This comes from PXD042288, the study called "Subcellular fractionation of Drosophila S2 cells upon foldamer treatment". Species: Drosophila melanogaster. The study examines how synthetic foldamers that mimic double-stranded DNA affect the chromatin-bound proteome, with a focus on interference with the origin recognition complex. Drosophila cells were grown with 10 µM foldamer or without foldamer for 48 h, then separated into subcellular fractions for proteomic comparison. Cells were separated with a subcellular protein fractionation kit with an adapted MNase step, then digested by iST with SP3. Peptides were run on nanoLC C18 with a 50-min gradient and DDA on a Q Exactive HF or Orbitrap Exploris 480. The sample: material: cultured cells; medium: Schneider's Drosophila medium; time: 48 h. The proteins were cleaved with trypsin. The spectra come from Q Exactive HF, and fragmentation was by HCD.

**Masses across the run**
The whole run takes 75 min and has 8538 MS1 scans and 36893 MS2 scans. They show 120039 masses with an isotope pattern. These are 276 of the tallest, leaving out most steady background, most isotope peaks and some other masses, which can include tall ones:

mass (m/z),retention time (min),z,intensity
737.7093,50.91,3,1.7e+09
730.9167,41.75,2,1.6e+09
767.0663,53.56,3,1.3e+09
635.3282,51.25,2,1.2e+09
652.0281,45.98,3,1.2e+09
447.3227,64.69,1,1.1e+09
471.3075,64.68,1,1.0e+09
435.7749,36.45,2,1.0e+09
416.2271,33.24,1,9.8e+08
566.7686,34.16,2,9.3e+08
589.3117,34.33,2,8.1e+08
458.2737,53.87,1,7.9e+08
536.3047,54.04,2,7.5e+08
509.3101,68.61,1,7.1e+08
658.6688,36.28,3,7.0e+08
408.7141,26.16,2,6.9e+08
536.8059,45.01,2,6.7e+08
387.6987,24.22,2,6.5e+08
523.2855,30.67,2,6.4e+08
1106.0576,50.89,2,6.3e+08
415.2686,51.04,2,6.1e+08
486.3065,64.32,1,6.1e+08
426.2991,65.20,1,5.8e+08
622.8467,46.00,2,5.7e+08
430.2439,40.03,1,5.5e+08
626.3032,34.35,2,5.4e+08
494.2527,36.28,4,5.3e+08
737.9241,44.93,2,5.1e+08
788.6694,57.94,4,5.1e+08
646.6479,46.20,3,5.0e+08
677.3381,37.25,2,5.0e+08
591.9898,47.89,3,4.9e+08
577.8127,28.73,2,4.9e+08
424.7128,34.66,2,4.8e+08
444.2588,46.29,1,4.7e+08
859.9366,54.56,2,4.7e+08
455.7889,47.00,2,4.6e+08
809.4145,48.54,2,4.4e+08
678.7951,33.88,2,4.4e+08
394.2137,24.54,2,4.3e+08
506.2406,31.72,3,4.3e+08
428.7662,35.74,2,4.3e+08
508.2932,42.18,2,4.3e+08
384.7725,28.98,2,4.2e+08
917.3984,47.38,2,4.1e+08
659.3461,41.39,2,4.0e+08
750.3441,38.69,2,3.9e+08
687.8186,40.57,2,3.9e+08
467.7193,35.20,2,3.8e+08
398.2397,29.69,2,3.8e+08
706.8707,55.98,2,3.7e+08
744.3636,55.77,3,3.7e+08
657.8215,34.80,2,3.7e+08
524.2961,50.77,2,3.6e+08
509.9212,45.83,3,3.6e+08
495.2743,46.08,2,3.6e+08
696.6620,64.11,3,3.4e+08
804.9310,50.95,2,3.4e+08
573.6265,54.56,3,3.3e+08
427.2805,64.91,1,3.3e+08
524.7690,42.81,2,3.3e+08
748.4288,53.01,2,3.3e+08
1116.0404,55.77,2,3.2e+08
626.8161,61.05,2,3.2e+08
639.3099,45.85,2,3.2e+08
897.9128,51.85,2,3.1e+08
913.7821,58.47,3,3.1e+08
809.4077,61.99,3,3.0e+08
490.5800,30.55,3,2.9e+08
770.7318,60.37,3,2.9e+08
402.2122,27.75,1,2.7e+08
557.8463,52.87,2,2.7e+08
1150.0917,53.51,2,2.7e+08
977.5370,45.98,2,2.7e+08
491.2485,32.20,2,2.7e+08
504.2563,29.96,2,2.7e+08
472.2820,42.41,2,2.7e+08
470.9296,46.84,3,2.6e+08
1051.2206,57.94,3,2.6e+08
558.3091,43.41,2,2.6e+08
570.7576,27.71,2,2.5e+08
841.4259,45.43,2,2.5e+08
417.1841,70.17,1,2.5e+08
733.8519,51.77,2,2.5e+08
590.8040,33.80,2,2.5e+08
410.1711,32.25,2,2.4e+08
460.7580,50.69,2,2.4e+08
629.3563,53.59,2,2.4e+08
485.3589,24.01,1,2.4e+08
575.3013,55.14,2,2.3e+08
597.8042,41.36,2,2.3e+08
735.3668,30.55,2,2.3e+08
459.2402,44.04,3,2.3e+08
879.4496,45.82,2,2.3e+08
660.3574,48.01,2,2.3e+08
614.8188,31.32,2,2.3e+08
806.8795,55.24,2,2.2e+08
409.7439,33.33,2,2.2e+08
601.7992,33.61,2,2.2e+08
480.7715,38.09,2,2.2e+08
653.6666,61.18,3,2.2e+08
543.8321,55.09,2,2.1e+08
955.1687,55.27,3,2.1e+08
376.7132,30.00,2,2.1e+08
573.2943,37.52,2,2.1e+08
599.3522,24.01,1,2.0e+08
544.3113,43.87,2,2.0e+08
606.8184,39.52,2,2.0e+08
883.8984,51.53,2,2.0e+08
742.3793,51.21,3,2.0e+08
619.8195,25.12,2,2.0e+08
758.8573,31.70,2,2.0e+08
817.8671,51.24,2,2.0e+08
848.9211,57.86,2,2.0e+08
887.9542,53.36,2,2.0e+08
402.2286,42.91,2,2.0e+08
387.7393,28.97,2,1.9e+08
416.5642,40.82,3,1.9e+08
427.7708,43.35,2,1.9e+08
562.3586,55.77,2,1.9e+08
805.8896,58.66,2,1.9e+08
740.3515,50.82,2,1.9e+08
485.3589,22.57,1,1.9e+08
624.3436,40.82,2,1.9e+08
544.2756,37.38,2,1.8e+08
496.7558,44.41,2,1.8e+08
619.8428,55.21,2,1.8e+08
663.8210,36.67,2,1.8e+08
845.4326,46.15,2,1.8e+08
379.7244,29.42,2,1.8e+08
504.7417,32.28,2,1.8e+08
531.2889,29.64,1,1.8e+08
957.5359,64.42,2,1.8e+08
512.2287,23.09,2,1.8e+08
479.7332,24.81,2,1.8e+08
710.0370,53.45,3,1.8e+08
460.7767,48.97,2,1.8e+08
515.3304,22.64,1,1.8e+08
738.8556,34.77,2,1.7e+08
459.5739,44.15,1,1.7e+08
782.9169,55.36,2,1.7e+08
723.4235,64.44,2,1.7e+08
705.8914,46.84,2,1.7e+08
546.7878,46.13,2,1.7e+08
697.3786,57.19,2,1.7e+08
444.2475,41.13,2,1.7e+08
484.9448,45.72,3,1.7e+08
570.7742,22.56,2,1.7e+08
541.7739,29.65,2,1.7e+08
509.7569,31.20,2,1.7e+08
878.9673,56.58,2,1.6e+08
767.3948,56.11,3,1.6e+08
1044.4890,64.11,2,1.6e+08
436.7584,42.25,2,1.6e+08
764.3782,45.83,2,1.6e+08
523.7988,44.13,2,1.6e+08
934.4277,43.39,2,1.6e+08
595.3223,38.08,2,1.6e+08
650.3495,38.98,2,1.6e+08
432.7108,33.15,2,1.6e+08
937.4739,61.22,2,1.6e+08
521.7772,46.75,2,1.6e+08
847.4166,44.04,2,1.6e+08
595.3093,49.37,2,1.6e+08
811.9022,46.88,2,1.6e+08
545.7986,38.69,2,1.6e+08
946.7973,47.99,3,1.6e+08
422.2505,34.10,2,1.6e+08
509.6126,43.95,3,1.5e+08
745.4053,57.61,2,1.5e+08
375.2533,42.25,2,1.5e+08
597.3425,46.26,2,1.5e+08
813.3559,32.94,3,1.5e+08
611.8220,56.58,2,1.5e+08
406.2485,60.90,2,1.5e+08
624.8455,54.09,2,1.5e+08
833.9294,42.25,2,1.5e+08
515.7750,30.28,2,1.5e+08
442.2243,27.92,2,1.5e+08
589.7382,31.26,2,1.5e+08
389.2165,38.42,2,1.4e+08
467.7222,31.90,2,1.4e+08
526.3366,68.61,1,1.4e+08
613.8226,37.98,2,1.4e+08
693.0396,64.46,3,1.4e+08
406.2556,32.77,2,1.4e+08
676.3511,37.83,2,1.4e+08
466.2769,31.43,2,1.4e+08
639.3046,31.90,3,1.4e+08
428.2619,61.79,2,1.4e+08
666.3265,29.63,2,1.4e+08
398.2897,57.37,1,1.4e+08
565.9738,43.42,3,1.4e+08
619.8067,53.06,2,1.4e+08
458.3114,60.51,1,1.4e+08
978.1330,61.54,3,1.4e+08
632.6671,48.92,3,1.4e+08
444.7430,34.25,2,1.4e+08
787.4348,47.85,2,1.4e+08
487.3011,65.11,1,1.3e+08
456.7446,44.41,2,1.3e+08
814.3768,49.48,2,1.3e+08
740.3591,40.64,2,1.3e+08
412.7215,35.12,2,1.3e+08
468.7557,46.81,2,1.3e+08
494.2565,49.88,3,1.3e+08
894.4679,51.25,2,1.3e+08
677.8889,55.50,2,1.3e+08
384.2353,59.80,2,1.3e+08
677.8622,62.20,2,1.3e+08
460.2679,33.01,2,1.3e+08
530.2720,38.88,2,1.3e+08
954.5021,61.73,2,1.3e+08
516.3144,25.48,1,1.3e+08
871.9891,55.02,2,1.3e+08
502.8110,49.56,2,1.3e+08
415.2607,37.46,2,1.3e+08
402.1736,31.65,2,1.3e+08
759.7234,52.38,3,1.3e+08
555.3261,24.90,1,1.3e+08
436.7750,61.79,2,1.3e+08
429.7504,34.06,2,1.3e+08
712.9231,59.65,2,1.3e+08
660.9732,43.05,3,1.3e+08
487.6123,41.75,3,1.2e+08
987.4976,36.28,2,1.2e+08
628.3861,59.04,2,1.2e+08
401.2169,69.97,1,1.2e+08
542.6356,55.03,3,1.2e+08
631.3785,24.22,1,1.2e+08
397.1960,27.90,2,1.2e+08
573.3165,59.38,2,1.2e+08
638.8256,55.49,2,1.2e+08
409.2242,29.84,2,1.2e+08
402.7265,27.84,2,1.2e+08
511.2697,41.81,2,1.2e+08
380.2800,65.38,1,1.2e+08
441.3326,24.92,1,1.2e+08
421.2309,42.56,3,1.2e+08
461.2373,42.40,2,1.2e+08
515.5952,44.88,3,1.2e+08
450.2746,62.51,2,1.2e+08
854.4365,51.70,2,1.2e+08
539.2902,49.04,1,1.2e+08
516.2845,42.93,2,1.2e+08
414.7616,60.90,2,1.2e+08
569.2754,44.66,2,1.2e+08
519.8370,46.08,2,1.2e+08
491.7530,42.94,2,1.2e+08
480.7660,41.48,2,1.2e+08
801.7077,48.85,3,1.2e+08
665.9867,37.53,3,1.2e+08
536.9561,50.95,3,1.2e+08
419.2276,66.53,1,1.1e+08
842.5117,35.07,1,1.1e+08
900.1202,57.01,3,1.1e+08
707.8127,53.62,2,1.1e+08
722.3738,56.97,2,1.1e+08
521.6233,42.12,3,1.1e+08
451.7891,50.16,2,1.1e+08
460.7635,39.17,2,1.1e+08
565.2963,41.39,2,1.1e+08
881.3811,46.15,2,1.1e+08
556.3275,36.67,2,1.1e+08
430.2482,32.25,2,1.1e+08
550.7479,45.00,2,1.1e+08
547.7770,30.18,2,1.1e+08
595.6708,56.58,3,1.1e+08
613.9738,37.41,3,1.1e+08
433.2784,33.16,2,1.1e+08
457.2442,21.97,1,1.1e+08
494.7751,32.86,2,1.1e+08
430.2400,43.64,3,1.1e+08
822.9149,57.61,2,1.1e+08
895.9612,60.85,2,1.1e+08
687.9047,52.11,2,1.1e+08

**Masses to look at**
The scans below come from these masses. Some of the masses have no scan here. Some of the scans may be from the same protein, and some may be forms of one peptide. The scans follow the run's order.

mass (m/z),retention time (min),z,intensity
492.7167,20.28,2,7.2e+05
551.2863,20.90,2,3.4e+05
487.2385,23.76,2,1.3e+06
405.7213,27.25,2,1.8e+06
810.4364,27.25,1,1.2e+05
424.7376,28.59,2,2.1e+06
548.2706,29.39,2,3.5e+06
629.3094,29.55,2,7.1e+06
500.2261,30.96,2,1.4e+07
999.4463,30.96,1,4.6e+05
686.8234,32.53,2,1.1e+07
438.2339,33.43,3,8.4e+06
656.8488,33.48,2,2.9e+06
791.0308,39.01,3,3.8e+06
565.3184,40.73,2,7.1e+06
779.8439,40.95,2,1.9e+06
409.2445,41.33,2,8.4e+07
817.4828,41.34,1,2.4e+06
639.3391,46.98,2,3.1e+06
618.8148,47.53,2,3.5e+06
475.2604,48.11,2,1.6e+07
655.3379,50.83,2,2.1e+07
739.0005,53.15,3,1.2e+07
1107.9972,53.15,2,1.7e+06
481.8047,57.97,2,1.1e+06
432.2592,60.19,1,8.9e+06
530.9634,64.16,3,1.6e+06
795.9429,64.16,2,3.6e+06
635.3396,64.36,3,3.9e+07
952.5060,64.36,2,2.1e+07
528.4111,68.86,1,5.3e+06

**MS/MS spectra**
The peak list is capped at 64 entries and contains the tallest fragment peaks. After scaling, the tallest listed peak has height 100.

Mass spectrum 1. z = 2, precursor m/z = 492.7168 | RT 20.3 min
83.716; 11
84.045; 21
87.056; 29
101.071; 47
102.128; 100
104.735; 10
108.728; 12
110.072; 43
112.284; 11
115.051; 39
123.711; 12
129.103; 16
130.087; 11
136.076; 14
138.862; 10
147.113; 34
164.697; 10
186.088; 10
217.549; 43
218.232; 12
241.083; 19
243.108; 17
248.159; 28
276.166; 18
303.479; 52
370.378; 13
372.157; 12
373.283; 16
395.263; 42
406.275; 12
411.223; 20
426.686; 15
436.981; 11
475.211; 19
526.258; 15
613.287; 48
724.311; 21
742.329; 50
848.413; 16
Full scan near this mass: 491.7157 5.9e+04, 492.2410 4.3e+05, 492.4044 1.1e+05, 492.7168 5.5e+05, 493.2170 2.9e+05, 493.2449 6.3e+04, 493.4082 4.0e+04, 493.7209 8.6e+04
Labelled peaks:
mz,ion
147.113,y1
248.159,y2
411.223,y3
526.258,y4
613.287,y5
742.329,y6
115.051,b2
243.108,b3
372.157,b4
129.103,y1-H2O
130.087,y1-NH3
724.311,y6-H2O
426.686,y7-H2O++
87.056,a2
84.045,Imm-E-H2O
101.071,Imm-Q
136.076,Imm-Y
Best hit: GGQESDYTK
Probability correct: 99%
Next best: none found

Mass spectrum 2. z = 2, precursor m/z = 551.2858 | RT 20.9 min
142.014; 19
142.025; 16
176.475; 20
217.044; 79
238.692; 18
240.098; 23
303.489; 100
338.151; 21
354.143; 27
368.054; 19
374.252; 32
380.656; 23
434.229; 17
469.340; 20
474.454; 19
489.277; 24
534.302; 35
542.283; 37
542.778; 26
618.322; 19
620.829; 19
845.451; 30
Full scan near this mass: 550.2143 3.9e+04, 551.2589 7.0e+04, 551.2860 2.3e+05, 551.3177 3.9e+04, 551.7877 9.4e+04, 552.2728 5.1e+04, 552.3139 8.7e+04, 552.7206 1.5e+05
Labelled peaks:
mz,ion
374.252,y3
489.277,y4
618.322,y5
845.451,y7
240.098,b2-NH3
354.143,b3-NH3
542.283,precursor-H2O++
542.778,precursor-NH3++
Best hit: QQNLEDARK
Probability correct: 99%
Next best: none found

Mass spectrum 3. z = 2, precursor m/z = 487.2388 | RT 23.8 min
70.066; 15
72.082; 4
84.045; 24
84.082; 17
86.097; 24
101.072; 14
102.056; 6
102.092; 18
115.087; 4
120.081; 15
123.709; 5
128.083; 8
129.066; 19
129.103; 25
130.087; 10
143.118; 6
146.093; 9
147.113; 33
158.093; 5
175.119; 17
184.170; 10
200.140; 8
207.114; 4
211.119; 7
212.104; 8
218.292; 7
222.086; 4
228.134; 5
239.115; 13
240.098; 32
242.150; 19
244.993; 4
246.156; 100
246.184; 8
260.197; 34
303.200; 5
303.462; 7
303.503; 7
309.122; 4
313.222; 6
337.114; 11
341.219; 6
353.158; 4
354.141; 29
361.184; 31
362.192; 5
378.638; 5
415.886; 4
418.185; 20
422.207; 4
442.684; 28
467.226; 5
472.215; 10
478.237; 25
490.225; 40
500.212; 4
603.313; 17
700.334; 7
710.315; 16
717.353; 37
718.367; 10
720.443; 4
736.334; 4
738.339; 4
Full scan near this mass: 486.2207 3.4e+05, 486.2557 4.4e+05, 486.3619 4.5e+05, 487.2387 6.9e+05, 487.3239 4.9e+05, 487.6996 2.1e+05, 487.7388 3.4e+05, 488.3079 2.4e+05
Against scan 2, this peptide measures about 128.09 Da lighter. Moved by the same mass: that scan's y3 to 246.156 (y2 here), y4 to 361.184 (y3 here), y5 to 490.225 (y4 here), y7 to 717.353 (y6 here).
Labelled peaks:
mz,ion
175.119,y1
246.156,y2
361.184,y3
490.225,y4
603.313,y5
717.353,y6
158.093,y1-NH3
472.215,y4-H2O
239.115,b2-H2O
240.098,b2-NH3
353.158,b3-H2O
354.141,b3-NH3
467.226,b4-NH3
710.315,b6-H2O
101.072,a1
478.237,precursor-H2O++
200.140,int. NL-CO
228.134,int. NL
84.045,Imm-E-H2O
86.097,Imm-L/I
102.056,Imm-E
Best hit: QQNLEDAR
Probability correct: 99%
Next best: none found

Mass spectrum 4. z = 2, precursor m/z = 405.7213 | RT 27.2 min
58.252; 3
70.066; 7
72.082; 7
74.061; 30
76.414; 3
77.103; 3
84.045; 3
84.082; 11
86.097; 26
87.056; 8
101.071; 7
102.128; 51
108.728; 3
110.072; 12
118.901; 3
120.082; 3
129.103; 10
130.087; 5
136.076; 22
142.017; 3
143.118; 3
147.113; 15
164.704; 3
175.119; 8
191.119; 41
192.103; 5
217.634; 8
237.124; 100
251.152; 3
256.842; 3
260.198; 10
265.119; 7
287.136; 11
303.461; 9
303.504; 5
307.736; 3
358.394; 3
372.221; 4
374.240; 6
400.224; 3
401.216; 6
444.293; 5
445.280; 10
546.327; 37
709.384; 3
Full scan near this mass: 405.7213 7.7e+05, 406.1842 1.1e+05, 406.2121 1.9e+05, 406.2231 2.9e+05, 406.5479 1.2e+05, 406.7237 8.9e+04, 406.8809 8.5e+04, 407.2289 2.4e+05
Labelled peaks:
mz,ion
147.113,y1
260.198,y2
374.240,y3
445.280,y4
546.327,y5
709.384,y6
265.119,b2
129.103,y1-H2O
130.087,y1-NH3
74.061,a1
237.124,a2
287.136,int. TAN
400.224,int. TANL
84.082,Imm-K-NH3
86.097,Imm-L/I
87.056,Imm-N
136.076,Imm-Y
Best hit: TYTANLK
Probability correct: 99%
Next best: none found

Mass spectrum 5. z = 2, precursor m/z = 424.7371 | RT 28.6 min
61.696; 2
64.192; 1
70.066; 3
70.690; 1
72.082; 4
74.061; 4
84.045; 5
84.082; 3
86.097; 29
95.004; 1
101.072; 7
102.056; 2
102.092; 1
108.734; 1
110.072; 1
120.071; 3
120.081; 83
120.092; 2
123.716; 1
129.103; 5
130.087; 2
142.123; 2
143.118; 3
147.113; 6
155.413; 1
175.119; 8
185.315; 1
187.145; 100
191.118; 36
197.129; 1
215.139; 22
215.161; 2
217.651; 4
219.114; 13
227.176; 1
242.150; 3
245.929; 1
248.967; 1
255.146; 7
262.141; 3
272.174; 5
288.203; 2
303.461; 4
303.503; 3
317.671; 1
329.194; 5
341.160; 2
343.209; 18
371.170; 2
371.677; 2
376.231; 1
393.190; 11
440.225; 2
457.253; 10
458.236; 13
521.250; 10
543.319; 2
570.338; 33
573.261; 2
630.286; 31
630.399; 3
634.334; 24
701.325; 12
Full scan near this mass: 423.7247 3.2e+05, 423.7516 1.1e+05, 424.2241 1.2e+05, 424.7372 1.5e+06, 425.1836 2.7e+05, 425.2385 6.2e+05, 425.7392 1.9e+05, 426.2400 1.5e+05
Labelled peaks:
mz,ion
175.119,y1
393.190,y3
521.250,y4
634.334,y5
317.671,y5++
215.139,b2
329.194,y3-CH4SO
457.253,y4-CH4SO
570.338,y5-CH4SO
197.129,b2-H2O
74.061,a1
187.145,a2
84.045,Imm-Q-NH3
86.097,Imm-L/I
101.072,Imm-Q
Best hit: TILQAM(ox)R
Probability correct: 45%
Next best: none found

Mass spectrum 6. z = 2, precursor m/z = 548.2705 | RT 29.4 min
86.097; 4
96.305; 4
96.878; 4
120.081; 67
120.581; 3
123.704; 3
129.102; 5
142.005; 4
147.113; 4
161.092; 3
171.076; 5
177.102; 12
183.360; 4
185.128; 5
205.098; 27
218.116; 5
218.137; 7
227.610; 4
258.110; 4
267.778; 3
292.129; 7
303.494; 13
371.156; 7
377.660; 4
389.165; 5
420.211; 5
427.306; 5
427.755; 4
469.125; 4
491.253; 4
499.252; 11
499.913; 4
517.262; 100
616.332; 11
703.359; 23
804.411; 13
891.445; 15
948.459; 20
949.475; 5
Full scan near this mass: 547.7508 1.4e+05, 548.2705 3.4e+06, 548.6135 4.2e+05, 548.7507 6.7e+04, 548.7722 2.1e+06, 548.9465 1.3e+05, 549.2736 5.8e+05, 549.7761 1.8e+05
Labelled peaks:
mz,ion
147.113,y1
420.211,y4
517.262,y5
616.332,y6
703.359,y7
804.411,y8
891.445,y9
948.459,y10
205.098,b2
292.129,b3
129.102,y1-H2O
499.252,y5-H2O
177.102,a2
371.156,int. PGSE
120.081,Imm-F
Best hit: FGSTSVPGSEK
Probability correct: 99%
Next best: none found

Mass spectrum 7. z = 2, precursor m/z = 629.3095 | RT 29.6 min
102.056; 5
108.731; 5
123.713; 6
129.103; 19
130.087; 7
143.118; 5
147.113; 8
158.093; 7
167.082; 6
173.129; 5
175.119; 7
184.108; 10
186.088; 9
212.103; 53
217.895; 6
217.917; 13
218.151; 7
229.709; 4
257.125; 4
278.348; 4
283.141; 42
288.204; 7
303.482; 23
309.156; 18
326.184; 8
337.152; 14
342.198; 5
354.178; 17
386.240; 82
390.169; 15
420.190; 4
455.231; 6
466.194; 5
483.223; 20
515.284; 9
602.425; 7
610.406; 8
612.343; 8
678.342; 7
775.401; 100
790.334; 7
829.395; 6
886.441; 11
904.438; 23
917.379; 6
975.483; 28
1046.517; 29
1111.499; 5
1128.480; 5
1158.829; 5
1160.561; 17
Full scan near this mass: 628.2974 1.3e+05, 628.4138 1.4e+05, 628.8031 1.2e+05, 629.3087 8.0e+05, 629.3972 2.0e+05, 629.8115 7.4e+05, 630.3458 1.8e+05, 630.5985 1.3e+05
Labelled peaks:
mz,ion
147.113,y1
218.151,y2
386.240,y4
515.284,y5
678.342,y6
775.401,y7
904.438,y8
975.483,y9
1046.517,y10
1160.561,y11
212.103,b2
283.141,b3
354.178,b4
483.223,b5
1111.499,b11
129.103,y1-H2O
130.087,y1-NH3
886.441,y8-H2O
337.152,b4-NH3
466.194,b5-NH3
184.108,a2
326.184,a4
158.093,int. NA-CO
186.088,int. NA
257.125,int. NAA
390.169,int. EPY
102.056,Imm-E
Best hit: PNAAEPYEPAAK
Probability correct: 99%
Next best: none found

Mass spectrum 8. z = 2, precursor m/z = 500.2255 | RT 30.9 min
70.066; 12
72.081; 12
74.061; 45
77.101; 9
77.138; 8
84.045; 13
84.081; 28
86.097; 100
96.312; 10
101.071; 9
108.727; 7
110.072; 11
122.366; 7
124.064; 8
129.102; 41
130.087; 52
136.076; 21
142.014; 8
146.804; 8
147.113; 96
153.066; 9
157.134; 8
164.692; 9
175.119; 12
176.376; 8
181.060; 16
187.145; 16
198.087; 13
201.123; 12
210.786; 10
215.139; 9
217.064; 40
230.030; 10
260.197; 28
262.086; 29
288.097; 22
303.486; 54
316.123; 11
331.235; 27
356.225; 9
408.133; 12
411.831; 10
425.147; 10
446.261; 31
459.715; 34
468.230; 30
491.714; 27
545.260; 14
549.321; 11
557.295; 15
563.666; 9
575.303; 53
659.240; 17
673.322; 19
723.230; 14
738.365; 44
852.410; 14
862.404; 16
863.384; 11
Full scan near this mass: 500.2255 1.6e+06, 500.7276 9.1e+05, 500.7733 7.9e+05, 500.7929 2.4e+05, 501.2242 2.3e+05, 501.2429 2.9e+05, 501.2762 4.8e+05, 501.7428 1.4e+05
Labelled peaks:
mz,ion
147.113,y1
260.197,y2
331.235,y3
446.261,y4
575.303,y5
738.365,y6
852.410,y7
262.086,b2
425.147,b3
129.102,y1-H2O
130.087,y1-NH3
557.295,y5-H2O
198.087,b2-CH4SO
723.230,b6-NH3
468.230,precursor-CH4SO++
491.714,precursor-NH3++
84.045,Imm-E-H2O
84.081,Imm-K-NH3
86.097,Imm-L/I
136.076,Imm-Y
Best hit: M(ox)NYEDAIK
Probability correct: 99%
Next best: none found

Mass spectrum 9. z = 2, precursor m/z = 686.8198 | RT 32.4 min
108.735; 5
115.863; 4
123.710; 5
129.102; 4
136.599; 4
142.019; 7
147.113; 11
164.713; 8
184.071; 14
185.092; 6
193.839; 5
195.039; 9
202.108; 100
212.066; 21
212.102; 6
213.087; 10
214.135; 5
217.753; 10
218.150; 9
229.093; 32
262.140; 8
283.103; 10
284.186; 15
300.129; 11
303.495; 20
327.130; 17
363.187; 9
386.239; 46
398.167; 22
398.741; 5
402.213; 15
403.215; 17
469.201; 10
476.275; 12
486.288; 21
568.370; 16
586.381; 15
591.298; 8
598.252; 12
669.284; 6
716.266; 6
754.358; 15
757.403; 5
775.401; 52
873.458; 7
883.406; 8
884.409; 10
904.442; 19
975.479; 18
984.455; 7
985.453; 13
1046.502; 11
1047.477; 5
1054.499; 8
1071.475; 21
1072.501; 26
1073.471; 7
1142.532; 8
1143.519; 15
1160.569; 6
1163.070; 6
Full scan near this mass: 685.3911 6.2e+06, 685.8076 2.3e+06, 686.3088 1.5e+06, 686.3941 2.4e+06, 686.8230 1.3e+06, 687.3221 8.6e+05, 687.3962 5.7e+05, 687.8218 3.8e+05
Relative to scan 7, this peptide measures about 115.02 Da heavier. Recurring here: that scan's y1, y2, y4, y7, y8, y9 and y11. Shifted by that mass: scan 7's b2 to 327.130 (b3 here), b3 to 398.167 (b4 here), b4 to 469.201 (b5 here), b5 to 598.252 (b6 here).
Labelled peaks:
mz,ion
147.113,y1
218.150,y2
386.239,y4
775.401,y7
904.442,y8
975.479,y9
1160.569,y11
213.087,b2
327.130,b3
398.167,b4
469.201,b5
598.252,b6
129.102,y1-H2O
185.092,a2
Best hit: DPNAAEPYEPAAK
Probability correct: 99%
Next best: none found
Apparently also in the isolation window: NNASTEYDLTDK, charge 2, m/z 685.81; its peaks: b2 229.093, y2 262.140, b3 300.129, y3 363.187, y4 476.275, y5 591.298, y6 754.358, y7 883.406, y8 984.455

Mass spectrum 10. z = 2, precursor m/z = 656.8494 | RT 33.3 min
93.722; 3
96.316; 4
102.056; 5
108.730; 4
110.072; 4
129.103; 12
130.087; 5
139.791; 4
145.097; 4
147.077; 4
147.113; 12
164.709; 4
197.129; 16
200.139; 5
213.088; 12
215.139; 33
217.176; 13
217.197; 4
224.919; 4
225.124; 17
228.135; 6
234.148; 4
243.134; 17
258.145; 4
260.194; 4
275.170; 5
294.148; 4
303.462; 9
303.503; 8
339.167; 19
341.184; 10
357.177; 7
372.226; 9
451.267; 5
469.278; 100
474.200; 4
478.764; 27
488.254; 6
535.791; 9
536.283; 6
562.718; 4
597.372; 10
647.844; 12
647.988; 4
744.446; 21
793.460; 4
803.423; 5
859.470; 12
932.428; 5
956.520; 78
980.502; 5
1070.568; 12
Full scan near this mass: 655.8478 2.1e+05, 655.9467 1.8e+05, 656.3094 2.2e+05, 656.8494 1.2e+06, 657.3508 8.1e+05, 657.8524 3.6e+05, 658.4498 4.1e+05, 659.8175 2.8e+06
Labelled peaks:
mz,ion
147.113,y1
275.170,y2
372.226,y3
469.278,y4
597.372,y5
744.446,y6
859.470,y7
956.520,y8
478.764,y8++
1070.568,y9
535.791,y9++
243.134,b2
357.177,b3
129.103,y1-H2O
130.087,y1-NH3
258.145,y2-NH3
451.267,y4-H2O
225.124,b2-H2O
339.167,b3-H2O
102.056,a1
215.139,a2
647.844,precursor-H2O++
200.139,int. LN-CO
213.088,int. PD
228.135,int. LN
474.200,int. NPDF
488.254,int. PDFK
Best hit: ELNPDFKPPQK
Probability correct: 99%
Next best: none found

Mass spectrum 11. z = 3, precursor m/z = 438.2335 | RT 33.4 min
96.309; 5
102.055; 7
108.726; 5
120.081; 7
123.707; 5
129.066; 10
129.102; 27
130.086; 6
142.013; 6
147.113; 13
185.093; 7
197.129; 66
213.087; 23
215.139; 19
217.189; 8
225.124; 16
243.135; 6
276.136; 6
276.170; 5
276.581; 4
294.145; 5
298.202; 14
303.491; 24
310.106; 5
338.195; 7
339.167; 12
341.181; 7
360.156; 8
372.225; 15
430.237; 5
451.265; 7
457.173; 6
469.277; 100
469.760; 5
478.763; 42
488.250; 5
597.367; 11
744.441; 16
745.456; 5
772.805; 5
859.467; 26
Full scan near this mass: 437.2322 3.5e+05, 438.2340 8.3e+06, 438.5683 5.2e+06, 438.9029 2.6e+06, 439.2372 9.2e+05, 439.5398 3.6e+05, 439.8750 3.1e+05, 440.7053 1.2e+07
Same neutral mass as scan 10, at another charge and at about the same time. Shared peaks include that scan's b2, y1, y3, y4, y5, y6, y7 and y8++.
Labelled peaks:
mz,ion
147.113,y1
372.225,y3
469.277,y4
597.367,y5
744.441,y6
859.467,y7
430.237,y7++
478.763,y8++
243.135,b2
129.102,y1-H2O
130.086,y1-NH3
451.265,y4-H2O
469.760,y8-H2O++
225.124,b2-H2O
339.167,b3-H2O
102.055,a1
215.139,a2
185.093,int. PD-CO
213.087,int. PD
276.170,int. FK
360.156,int. PDF
488.250,int. PDFK
120.081,Imm-F
Best hit: ELNPDFKPPQK
Probability correct: 99%
Next best: none found

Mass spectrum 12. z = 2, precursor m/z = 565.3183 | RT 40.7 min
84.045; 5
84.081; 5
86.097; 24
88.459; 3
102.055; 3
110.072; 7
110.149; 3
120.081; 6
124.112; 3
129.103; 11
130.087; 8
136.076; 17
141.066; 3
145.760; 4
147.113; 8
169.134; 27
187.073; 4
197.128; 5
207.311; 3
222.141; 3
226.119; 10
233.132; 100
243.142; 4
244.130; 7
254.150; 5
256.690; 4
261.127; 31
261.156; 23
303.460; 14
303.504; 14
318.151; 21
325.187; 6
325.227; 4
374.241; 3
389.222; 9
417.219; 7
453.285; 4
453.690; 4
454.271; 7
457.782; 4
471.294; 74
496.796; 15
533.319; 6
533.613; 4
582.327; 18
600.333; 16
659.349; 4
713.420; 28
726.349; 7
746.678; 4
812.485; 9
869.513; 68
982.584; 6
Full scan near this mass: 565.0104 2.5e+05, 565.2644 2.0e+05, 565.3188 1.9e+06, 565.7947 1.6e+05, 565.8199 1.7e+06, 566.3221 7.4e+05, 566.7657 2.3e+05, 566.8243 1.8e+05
Labelled peaks:
mz,ion
147.113,y1
261.156,y2
374.241,y3
471.294,y4
600.333,y5
713.420,y6
812.485,y7
869.513,y8
982.584,y9
261.127,b2
318.151,b3
417.219,b4
659.349,b6
129.103,y1-H2O
130.087,y1-NH3
244.130,y2-NH3
453.285,y4-H2O
454.271,y4-NH3
582.327,y5-H2O
197.128,b2-CH4SO
254.150,b3-CH4SO
233.132,a2
389.222,a4
533.319,precursor-CH4SO++
325.187,int. PIN
84.045,Imm-E-H2O
84.081,Imm-K-NH3
86.097,Imm-L/I
102.055,Imm-E
Best hit: M(ox)IGVIEPINK
Probability correct: 99%
Next best: none found

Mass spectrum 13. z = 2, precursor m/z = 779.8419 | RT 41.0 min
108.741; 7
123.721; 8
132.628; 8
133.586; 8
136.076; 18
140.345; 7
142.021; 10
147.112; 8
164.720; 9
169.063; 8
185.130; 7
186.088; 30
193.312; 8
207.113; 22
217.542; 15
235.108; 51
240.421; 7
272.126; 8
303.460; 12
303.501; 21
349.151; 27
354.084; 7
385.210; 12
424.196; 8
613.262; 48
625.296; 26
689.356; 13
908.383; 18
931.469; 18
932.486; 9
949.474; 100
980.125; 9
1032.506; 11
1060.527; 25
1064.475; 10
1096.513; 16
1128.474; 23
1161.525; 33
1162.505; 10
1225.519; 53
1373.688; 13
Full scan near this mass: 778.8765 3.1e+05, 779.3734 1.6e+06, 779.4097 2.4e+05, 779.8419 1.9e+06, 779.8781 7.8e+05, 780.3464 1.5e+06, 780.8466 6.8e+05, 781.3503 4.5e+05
Labelled peaks:
mz,ion
147.112,y1
908.383,y7
1128.474,y9
1225.519,y10
613.262,y10++
235.108,b2
1162.505,b10
1064.475,y9-CH4SO
1161.525,y10-CH4SO
207.113,a2
136.076,Imm-Y
Best hit: YAVPGYYM(ox)NSYSK
Probability correct: 65%
Next best: none found
Apparently also in the isolation window: GQYLM(ox)PNIGYGSNK, charge 2, m/z 779.37; its peaks: b2 186.088, b3 349.151, y6 625.296, y9 949.474, y10 1096.513

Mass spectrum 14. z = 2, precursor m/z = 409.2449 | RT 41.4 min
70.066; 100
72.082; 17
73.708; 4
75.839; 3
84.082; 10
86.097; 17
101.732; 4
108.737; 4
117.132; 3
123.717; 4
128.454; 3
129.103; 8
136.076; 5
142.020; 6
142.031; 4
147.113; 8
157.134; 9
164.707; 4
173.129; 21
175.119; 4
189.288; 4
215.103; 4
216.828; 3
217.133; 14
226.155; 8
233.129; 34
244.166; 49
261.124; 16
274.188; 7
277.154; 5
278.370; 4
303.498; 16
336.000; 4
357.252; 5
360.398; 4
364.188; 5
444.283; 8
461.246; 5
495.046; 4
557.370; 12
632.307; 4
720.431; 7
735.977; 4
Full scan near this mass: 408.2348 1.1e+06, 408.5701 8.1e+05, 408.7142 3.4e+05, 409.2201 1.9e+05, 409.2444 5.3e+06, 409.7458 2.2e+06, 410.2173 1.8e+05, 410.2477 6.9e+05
Labelled peaks:
mz,ion
147.113,y1
244.166,y2
357.252,y3
444.283,y4
557.370,y5
720.431,y6
261.124,b2
461.246,b4
129.103,y1-H2O
226.155,y2-H2O
233.129,a2
277.154,int. YI
364.188,int. YIS
70.066,Imm-P
84.082,Imm-K-NH3
86.097,Imm-L/I
136.076,Imm-Y
Best hit: PYISLPK
Probability correct: 90%
Next best: none found

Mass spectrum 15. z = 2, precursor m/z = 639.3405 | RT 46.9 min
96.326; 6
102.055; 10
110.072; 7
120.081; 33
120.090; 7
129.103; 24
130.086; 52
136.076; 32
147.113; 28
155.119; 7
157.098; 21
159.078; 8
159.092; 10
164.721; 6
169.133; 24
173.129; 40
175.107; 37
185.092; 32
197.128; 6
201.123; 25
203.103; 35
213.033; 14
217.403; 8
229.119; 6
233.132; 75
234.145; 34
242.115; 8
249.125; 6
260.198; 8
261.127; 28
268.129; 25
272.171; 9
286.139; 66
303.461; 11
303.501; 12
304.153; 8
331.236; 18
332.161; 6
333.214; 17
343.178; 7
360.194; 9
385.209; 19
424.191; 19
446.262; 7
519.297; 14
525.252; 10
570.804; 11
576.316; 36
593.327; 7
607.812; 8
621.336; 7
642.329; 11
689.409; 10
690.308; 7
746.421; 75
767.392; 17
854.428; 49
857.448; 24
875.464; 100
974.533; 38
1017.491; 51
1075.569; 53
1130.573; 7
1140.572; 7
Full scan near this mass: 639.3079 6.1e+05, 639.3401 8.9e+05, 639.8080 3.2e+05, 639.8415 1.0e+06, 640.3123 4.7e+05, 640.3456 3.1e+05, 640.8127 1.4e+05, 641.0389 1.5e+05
Labelled peaks:
mz,ion
147.113,y1
234.145,y2
333.214,y3
519.297,y4
576.316,y5
746.421,y7
875.464,y8
974.533,y9
203.103,b2
304.153,b3
129.103,y1-H2O
130.086,y1-NH3
857.448,y8-H2O
185.092,b2-H2O
286.139,b3-H2O
385.209,b4-H2O
175.107,a2
173.129,int. TV-CO
201.123,int. TV
229.119,int. VE
343.178,int. GWV
102.055,Imm-E
159.092,Imm-W
Best hit: TTTVEGLGWVSK
Probability correct: 99%
Next best: none found
Apparently also in the isolation window: M(ox)LYSSSFDALK, charge 2, m/z 639.31; its peaks: y2 260.198, b2 261.127, y3 331.236, b3 424.191, y4 446.262, y5 593.327, y7 767.392, y8 854.428, y9 1017.491, y10 1130.573

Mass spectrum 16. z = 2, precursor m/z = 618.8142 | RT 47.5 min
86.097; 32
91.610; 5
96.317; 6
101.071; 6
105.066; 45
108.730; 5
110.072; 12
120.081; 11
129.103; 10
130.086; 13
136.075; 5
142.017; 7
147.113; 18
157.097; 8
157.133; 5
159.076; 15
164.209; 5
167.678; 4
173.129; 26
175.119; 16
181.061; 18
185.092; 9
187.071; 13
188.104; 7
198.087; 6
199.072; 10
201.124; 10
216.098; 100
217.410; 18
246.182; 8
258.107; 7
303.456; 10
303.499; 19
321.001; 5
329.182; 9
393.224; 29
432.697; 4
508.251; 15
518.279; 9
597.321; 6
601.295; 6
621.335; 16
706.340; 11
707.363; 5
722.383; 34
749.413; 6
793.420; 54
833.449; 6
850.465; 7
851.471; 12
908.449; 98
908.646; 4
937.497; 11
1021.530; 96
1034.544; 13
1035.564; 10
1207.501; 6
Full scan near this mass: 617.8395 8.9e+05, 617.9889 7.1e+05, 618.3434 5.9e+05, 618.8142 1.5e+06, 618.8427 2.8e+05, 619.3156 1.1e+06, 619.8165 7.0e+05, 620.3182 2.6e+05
Labelled peaks:
mz,ion
175.119,y1
393.224,y3
508.251,y4
621.335,y5
722.383,y6
793.420,y7
908.449,y8
1021.530,y9
216.098,b2
329.182,b3
198.087,b2-H2O
199.072,b2-NH3
188.104,a2
159.076,int. DA-CO
187.071,int. DA
86.097,Imm-L/I
101.071,Imm-Q
120.081,Imm-F
Best hit: SQLDATIDFAR
Probability correct: 99%
Next best: none found

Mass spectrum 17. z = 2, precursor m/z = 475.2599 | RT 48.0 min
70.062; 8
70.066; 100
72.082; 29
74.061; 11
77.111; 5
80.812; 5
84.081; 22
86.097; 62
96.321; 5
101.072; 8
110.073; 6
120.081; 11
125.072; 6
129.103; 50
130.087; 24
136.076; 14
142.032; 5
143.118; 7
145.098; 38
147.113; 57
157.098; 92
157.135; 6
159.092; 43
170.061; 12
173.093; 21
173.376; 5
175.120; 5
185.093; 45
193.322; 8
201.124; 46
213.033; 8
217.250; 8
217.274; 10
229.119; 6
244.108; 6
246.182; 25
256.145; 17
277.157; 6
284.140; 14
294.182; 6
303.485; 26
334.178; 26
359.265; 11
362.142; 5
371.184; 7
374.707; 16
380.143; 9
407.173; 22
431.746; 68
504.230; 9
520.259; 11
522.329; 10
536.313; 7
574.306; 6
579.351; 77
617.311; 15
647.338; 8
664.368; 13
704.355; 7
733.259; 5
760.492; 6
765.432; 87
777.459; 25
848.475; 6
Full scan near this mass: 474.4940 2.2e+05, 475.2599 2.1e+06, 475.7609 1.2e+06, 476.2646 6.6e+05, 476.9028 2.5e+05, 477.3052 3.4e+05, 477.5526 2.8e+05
Labelled peaks:
mz,ion
147.113,y1
246.182,y2
359.265,y3
522.329,y4
579.351,y5
765.432,y6
431.746,y7++
185.093,b2
129.103,y1-H2O
130.087,y1-NH3
374.707,y6-NH3++
157.098,a2
244.108,int. WG
256.145,int. PW-CO
277.157,int. YL
284.140,int. PW
334.178,int. GYL
407.173,int. WGY
520.259,int. WGYL
617.311,int. PWGYL
70.066,Imm-P
72.082,Imm-V
84.081,Imm-K-NH3
86.097,Imm-L/I
136.076,Imm-Y
159.092,Imm-W
Best hit: SPWGYLVK
Probability correct: 99%
Next best: none found

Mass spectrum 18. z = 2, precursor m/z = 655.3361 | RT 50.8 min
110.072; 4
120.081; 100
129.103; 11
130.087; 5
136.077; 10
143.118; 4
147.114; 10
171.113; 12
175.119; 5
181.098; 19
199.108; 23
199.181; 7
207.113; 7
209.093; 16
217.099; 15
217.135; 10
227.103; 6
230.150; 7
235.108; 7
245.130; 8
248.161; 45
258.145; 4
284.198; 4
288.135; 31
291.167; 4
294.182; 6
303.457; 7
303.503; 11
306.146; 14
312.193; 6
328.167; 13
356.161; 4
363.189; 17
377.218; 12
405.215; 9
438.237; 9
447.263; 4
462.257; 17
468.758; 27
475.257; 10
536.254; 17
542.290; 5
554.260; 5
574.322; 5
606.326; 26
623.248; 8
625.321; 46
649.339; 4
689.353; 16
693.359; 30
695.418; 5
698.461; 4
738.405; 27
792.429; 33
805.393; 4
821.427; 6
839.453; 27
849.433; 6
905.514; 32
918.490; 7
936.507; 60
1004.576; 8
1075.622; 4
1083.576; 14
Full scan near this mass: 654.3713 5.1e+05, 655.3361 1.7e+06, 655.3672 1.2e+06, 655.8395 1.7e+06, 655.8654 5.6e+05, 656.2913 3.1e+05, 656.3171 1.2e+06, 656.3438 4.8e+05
Labelled peaks:
mz,ion
147.114,y1
248.161,y2
363.189,y3
462.257,y4
625.321,y5
738.405,y6
839.453,y7
936.507,y8
468.758,y8++
1083.576,y9
542.290,y9++
227.103,b2
129.103,y1-H2O
130.087,y1-NH3
230.150,y2-H2O
918.490,y8-H2O
209.093,b2-H2O
356.161,b3-H2O
554.260,b5-H2O
199.108,a2
217.135,int. PF-CO
245.130,int. PF
294.182,int. PTI-H2O
312.193,int. PTI
475.257,int. PTIY
574.322,int. PTIYV
689.353,int. PTIYVD
120.081,Imm-F
136.077,Imm-Y
Best hit: EPFPTIYVDTK
Probability correct: 99%
Next best: none found

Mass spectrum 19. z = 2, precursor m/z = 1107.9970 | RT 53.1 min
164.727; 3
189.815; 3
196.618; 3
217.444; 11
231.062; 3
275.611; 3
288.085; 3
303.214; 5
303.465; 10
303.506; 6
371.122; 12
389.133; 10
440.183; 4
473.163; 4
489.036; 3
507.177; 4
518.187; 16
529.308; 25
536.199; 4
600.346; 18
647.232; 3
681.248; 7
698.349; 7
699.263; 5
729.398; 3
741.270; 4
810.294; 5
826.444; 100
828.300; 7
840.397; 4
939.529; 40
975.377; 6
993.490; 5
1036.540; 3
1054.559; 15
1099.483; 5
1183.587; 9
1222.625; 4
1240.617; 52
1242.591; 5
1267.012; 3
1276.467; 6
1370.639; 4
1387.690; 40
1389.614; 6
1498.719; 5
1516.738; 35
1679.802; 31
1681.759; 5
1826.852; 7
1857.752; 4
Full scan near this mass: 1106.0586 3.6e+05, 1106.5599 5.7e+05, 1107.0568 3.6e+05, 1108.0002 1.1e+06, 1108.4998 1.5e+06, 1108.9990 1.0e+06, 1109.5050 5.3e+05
Labelled peaks:
mz,ion
303.214,y2
529.308,y4
600.346,y5
729.398,y6
826.444,y7
939.529,y8
1054.559,y9
1183.587,y10
1240.617,y11
1387.690,y12
1516.738,y13
1679.802,y14
840.397,y14++
1826.852,y15
231.062,b2
288.085,b3
389.133,b4
536.199,b5
699.263,b6
828.300,b7
975.377,b8
1276.467,b11
1036.540,y9-H2O
1222.625,y11-H2O
1370.639,y12-NH3
1498.719,y13-H2O
371.122,b4-H2O
518.187,b5-H2O
681.248,b6-H2O
810.294,b7-H2O
1099.483,precursor-NH3++
440.183,int. FYE
Best hit: DDGTFYEFGEDIPEAPERK
Probability correct: 99%
Next best: none found

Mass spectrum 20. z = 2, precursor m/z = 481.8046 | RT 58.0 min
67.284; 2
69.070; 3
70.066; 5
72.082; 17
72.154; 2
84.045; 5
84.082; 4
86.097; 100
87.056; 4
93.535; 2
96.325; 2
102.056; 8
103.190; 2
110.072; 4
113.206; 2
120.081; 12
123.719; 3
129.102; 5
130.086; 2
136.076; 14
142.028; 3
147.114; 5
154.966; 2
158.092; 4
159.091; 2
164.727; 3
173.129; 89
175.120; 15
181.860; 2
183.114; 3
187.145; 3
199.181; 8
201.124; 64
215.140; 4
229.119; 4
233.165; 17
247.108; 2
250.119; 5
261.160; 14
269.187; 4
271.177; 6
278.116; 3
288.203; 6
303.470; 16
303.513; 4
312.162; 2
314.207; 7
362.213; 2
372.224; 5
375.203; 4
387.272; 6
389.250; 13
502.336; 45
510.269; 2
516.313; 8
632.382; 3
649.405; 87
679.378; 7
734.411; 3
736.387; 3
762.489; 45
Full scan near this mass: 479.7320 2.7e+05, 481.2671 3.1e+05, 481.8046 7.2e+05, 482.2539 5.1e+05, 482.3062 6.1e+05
Labelled peaks:
mz,ion
175.120,y1
288.203,y2
389.250,y3
502.336,y4
649.405,y5
762.489,y6
201.124,b2
314.207,b3
158.092,y1-NH3
271.177,y2-NH3
372.224,y3-NH3
632.382,y5-NH3
183.114,b2-H2O
173.129,a2
187.145,int. IT-CO
215.140,int. IT
233.165,int. IF-CO
261.160,int. IF
86.097,Imm-L/I
120.081,Imm-F
Best hit: SLIFITLR
Probability correct: 99%
Next best: none found

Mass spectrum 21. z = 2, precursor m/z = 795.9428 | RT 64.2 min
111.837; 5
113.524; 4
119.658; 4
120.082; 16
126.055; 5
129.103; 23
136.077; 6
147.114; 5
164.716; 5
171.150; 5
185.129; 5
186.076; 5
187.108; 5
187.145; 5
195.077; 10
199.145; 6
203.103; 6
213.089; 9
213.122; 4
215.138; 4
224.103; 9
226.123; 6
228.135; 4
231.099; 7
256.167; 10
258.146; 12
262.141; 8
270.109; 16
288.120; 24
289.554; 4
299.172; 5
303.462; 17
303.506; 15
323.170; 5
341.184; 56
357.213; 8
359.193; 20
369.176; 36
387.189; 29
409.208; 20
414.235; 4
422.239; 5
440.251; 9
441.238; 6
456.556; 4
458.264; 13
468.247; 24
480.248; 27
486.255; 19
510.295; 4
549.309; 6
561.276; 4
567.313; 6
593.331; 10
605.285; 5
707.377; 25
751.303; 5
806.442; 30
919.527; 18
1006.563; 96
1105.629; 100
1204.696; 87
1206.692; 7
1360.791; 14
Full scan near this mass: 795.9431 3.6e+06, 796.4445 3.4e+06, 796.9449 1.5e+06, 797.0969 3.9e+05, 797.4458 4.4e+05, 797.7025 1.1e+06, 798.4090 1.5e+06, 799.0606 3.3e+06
Labelled peaks:
mz,ion
147.114,y1
262.141,y2
409.208,y3
480.248,y4
593.331,y5
707.377,y6
806.442,y7
919.527,y8
1006.563,y9
1105.629,y10
1204.696,y11
1360.791,y13
231.099,b2
288.120,b3
387.189,b4
486.255,b5
129.103,y1-H2O
213.089,b2-H2O
270.109,b3-H2O
369.176,b4-H2O
468.247,b5-H2O
567.313,b6-H2O
203.103,a2
359.193,a4
458.264,a5
171.150,int. VV-CO
185.129,int. LA
187.108,int. VS
199.145,int. VV
228.135,int. NL
256.167,int. GVV
258.146,int. TGV
299.172,int. NLA
357.213,int. TGVV
414.235,int. SLVN
120.082,Imm-F
Best hit: ETGVVVSLVNLAFDK
Probability correct: 99%
Next best: none found

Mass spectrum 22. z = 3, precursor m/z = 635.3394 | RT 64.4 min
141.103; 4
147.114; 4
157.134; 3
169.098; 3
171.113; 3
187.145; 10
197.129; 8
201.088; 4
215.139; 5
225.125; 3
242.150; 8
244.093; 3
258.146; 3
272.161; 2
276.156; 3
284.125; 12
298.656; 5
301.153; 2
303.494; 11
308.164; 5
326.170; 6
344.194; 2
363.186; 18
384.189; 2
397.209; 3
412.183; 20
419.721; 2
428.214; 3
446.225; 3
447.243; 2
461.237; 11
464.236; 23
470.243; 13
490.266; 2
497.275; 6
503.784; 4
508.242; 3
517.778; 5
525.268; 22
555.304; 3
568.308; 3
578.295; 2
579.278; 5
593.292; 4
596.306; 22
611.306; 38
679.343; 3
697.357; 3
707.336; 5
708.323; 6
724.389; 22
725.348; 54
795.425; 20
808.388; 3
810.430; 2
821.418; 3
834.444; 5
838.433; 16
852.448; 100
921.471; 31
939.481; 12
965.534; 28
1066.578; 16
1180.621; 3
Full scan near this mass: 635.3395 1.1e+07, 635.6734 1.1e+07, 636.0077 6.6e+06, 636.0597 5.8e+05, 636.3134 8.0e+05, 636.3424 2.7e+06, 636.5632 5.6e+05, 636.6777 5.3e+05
Labelled peaks:
mz,ion
147.114,y1
276.156,y2
363.186,y3
464.236,y4
611.306,y5
724.389,y6
795.425,y7
852.448,y8
965.534,y9
1066.578,y10
169.098,b2
284.125,b3
412.183,b4
525.268,b5
596.306,b6
725.348,b7
838.433,b8
939.481,b9
1180.621,b12
258.146,y2-H2O
446.225,y4-H2O
593.292,y5-H2O
834.444,y8-H2O
508.242,b5-NH3
578.295,b6-H2O
579.278,b6-NH3
707.336,b7-H2O
708.323,b7-NH3
921.471,b9-H2O
141.103,a2
384.189,a4
497.275,a5
568.308,a6
697.357,a7
171.113,int. LG
187.145,int. LT-CO
197.129,int. LT-H2O
201.088,int. AE
215.139,int. LT
242.150,int. QL
244.093,int. DQ
272.161,int. TLG
428.214,int. ADQL
Best hit: PADQLAELTLGAIFTSEK
Probability correct: 99%
Next best: none found

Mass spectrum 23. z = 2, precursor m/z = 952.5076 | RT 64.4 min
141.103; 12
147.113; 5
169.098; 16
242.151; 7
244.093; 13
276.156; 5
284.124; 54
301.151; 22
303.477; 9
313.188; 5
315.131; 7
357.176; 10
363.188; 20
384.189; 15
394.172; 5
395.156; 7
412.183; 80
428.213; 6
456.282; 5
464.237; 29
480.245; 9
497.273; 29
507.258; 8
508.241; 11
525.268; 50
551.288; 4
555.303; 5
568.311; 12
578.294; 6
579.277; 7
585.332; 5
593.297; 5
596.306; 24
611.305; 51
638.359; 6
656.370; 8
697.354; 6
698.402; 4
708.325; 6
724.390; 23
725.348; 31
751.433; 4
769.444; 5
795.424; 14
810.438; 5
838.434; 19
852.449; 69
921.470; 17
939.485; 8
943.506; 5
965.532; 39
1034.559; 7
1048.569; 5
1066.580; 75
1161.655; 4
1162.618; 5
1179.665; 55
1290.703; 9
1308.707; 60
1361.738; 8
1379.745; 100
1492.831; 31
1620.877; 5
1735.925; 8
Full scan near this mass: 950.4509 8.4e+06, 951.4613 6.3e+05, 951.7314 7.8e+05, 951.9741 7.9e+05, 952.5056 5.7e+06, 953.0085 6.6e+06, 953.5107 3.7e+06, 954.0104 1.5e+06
The same neutral mass as scan 22, at another charge and at about the same time. Recurring here: that scan's y3, y4, y5, y6, y7, y8, y9 and y10.
Labelled peaks:
mz,ion
147.113,y1
276.156,y2
363.188,y3
464.237,y4
611.305,y5
724.390,y6
795.424,y7
852.449,y8
965.532,y9
1066.580,y10
1179.665,y11
1308.707,y12
1379.745,y13
1492.831,y14
1620.877,y15
1735.925,y16
169.098,b2
284.124,b3
412.183,b4
525.268,b5
596.306,b6
725.348,b7
838.434,b8
939.485,b9
593.297,y5-H2O
1048.569,y10-H2O
1161.655,y11-H2O
1290.703,y12-H2O
1361.738,y13-H2O
394.172,b4-H2O
395.156,b4-NH3
507.258,b5-H2O
508.241,b5-NH3
578.294,b6-H2O
579.277,b6-NH3
708.325,b7-NH3
921.470,b9-H2O
1034.559,b10-H2O
1162.618,b12-H2O
141.103,a2
384.189,a4
497.273,a5
568.311,a6
697.354,a7
810.438,a8
943.506,precursor-H2O++
242.151,int. QL
244.093,int. DQ
313.188,int. QLA
315.131,int. ADQ
357.176,int. DQL
428.213,int. ADQL
Best hit: PADQLAELTLGAIFTSEK
Probability correct: 99%
Next best: none found

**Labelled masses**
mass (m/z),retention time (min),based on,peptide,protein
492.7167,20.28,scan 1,GGQESDYTK,Gip
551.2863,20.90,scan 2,QQNLEDARK,AsnRS
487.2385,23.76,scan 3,QQNLEDAR,AsnRS
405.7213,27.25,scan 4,TYTANLK,Gip
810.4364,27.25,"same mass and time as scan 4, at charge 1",TYTANLK,Gip
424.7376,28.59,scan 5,TILQAM(ox)R (only a guess),"AsnRS, if the peptide is right"
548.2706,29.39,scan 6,FGSTSVPGSEK,Gip
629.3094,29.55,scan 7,PNAAEPYEPAAK,AsnRS
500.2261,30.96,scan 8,M(ox)NYEDAIK,AsnRS
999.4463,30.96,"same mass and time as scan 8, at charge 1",M(ox)NYEDAIK,AsnRS
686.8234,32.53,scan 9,DPNAAEPYEPAAK,AsnRS
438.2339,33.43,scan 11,ELNPDFKPPQK,AsnRS
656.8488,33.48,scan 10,ELNPDFKPPQK,AsnRS
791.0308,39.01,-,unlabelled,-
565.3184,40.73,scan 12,M(ox)IGVIEPINK,Gip
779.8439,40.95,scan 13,YAVPGYYM(ox)NSYSK (uncertain),"Gip, if the peptide is right"
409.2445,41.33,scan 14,PYISLPK,-
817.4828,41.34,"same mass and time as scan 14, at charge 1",PYISLPK,-
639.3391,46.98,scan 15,TTTVEGLGWVSK,Gip
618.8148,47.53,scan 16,SQLDATIDFAR,Gip
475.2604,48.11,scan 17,SPWGYLVK,AsnRS
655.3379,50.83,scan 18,EPFPTIYVDTK,AsnRS
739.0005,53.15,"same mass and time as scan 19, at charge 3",DDGTFYEFGEDIPEAPERK,AsnRS
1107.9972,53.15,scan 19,DDGTFYEFGEDIPEAPERK,AsnRS
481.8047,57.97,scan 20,SLIFITLR,AsnRS
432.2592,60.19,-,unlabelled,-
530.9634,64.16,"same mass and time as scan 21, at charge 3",ETGVVVSLVNLAFDK,Gip
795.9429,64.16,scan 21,ETGVVVSLVNLAFDK,Gip
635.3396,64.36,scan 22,PADQLAELTLGAIFTSEK,AsnRS
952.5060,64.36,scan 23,PADQLAELTLGAIFTSEK,AsnRS
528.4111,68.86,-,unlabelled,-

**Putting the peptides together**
- Scans 1, 4, 6, 12, 15, 16 and 21: 7 peptides of Putative hydroxypyruvate isomerase (Gip, P36951). These scans cover residues 53-67, 74-84, 88-98, 114-129, 140-149 and 248-259 of its 264 residues. Scan 13 may belong here too.
- Scans 2, 3, 7, 8, 9, 10, 11, 17, 18, 19, 20, 22 and 23: 11 peptides of Asparagine--tRNA ligase, cytoplasmic (AsnRS, Q9V434). These scans cover residues 2-19, 47-70, 102-110, 153-160, 378-396, 401-408 and 418-436 of its 558 residues. Scan 5 may belong here too.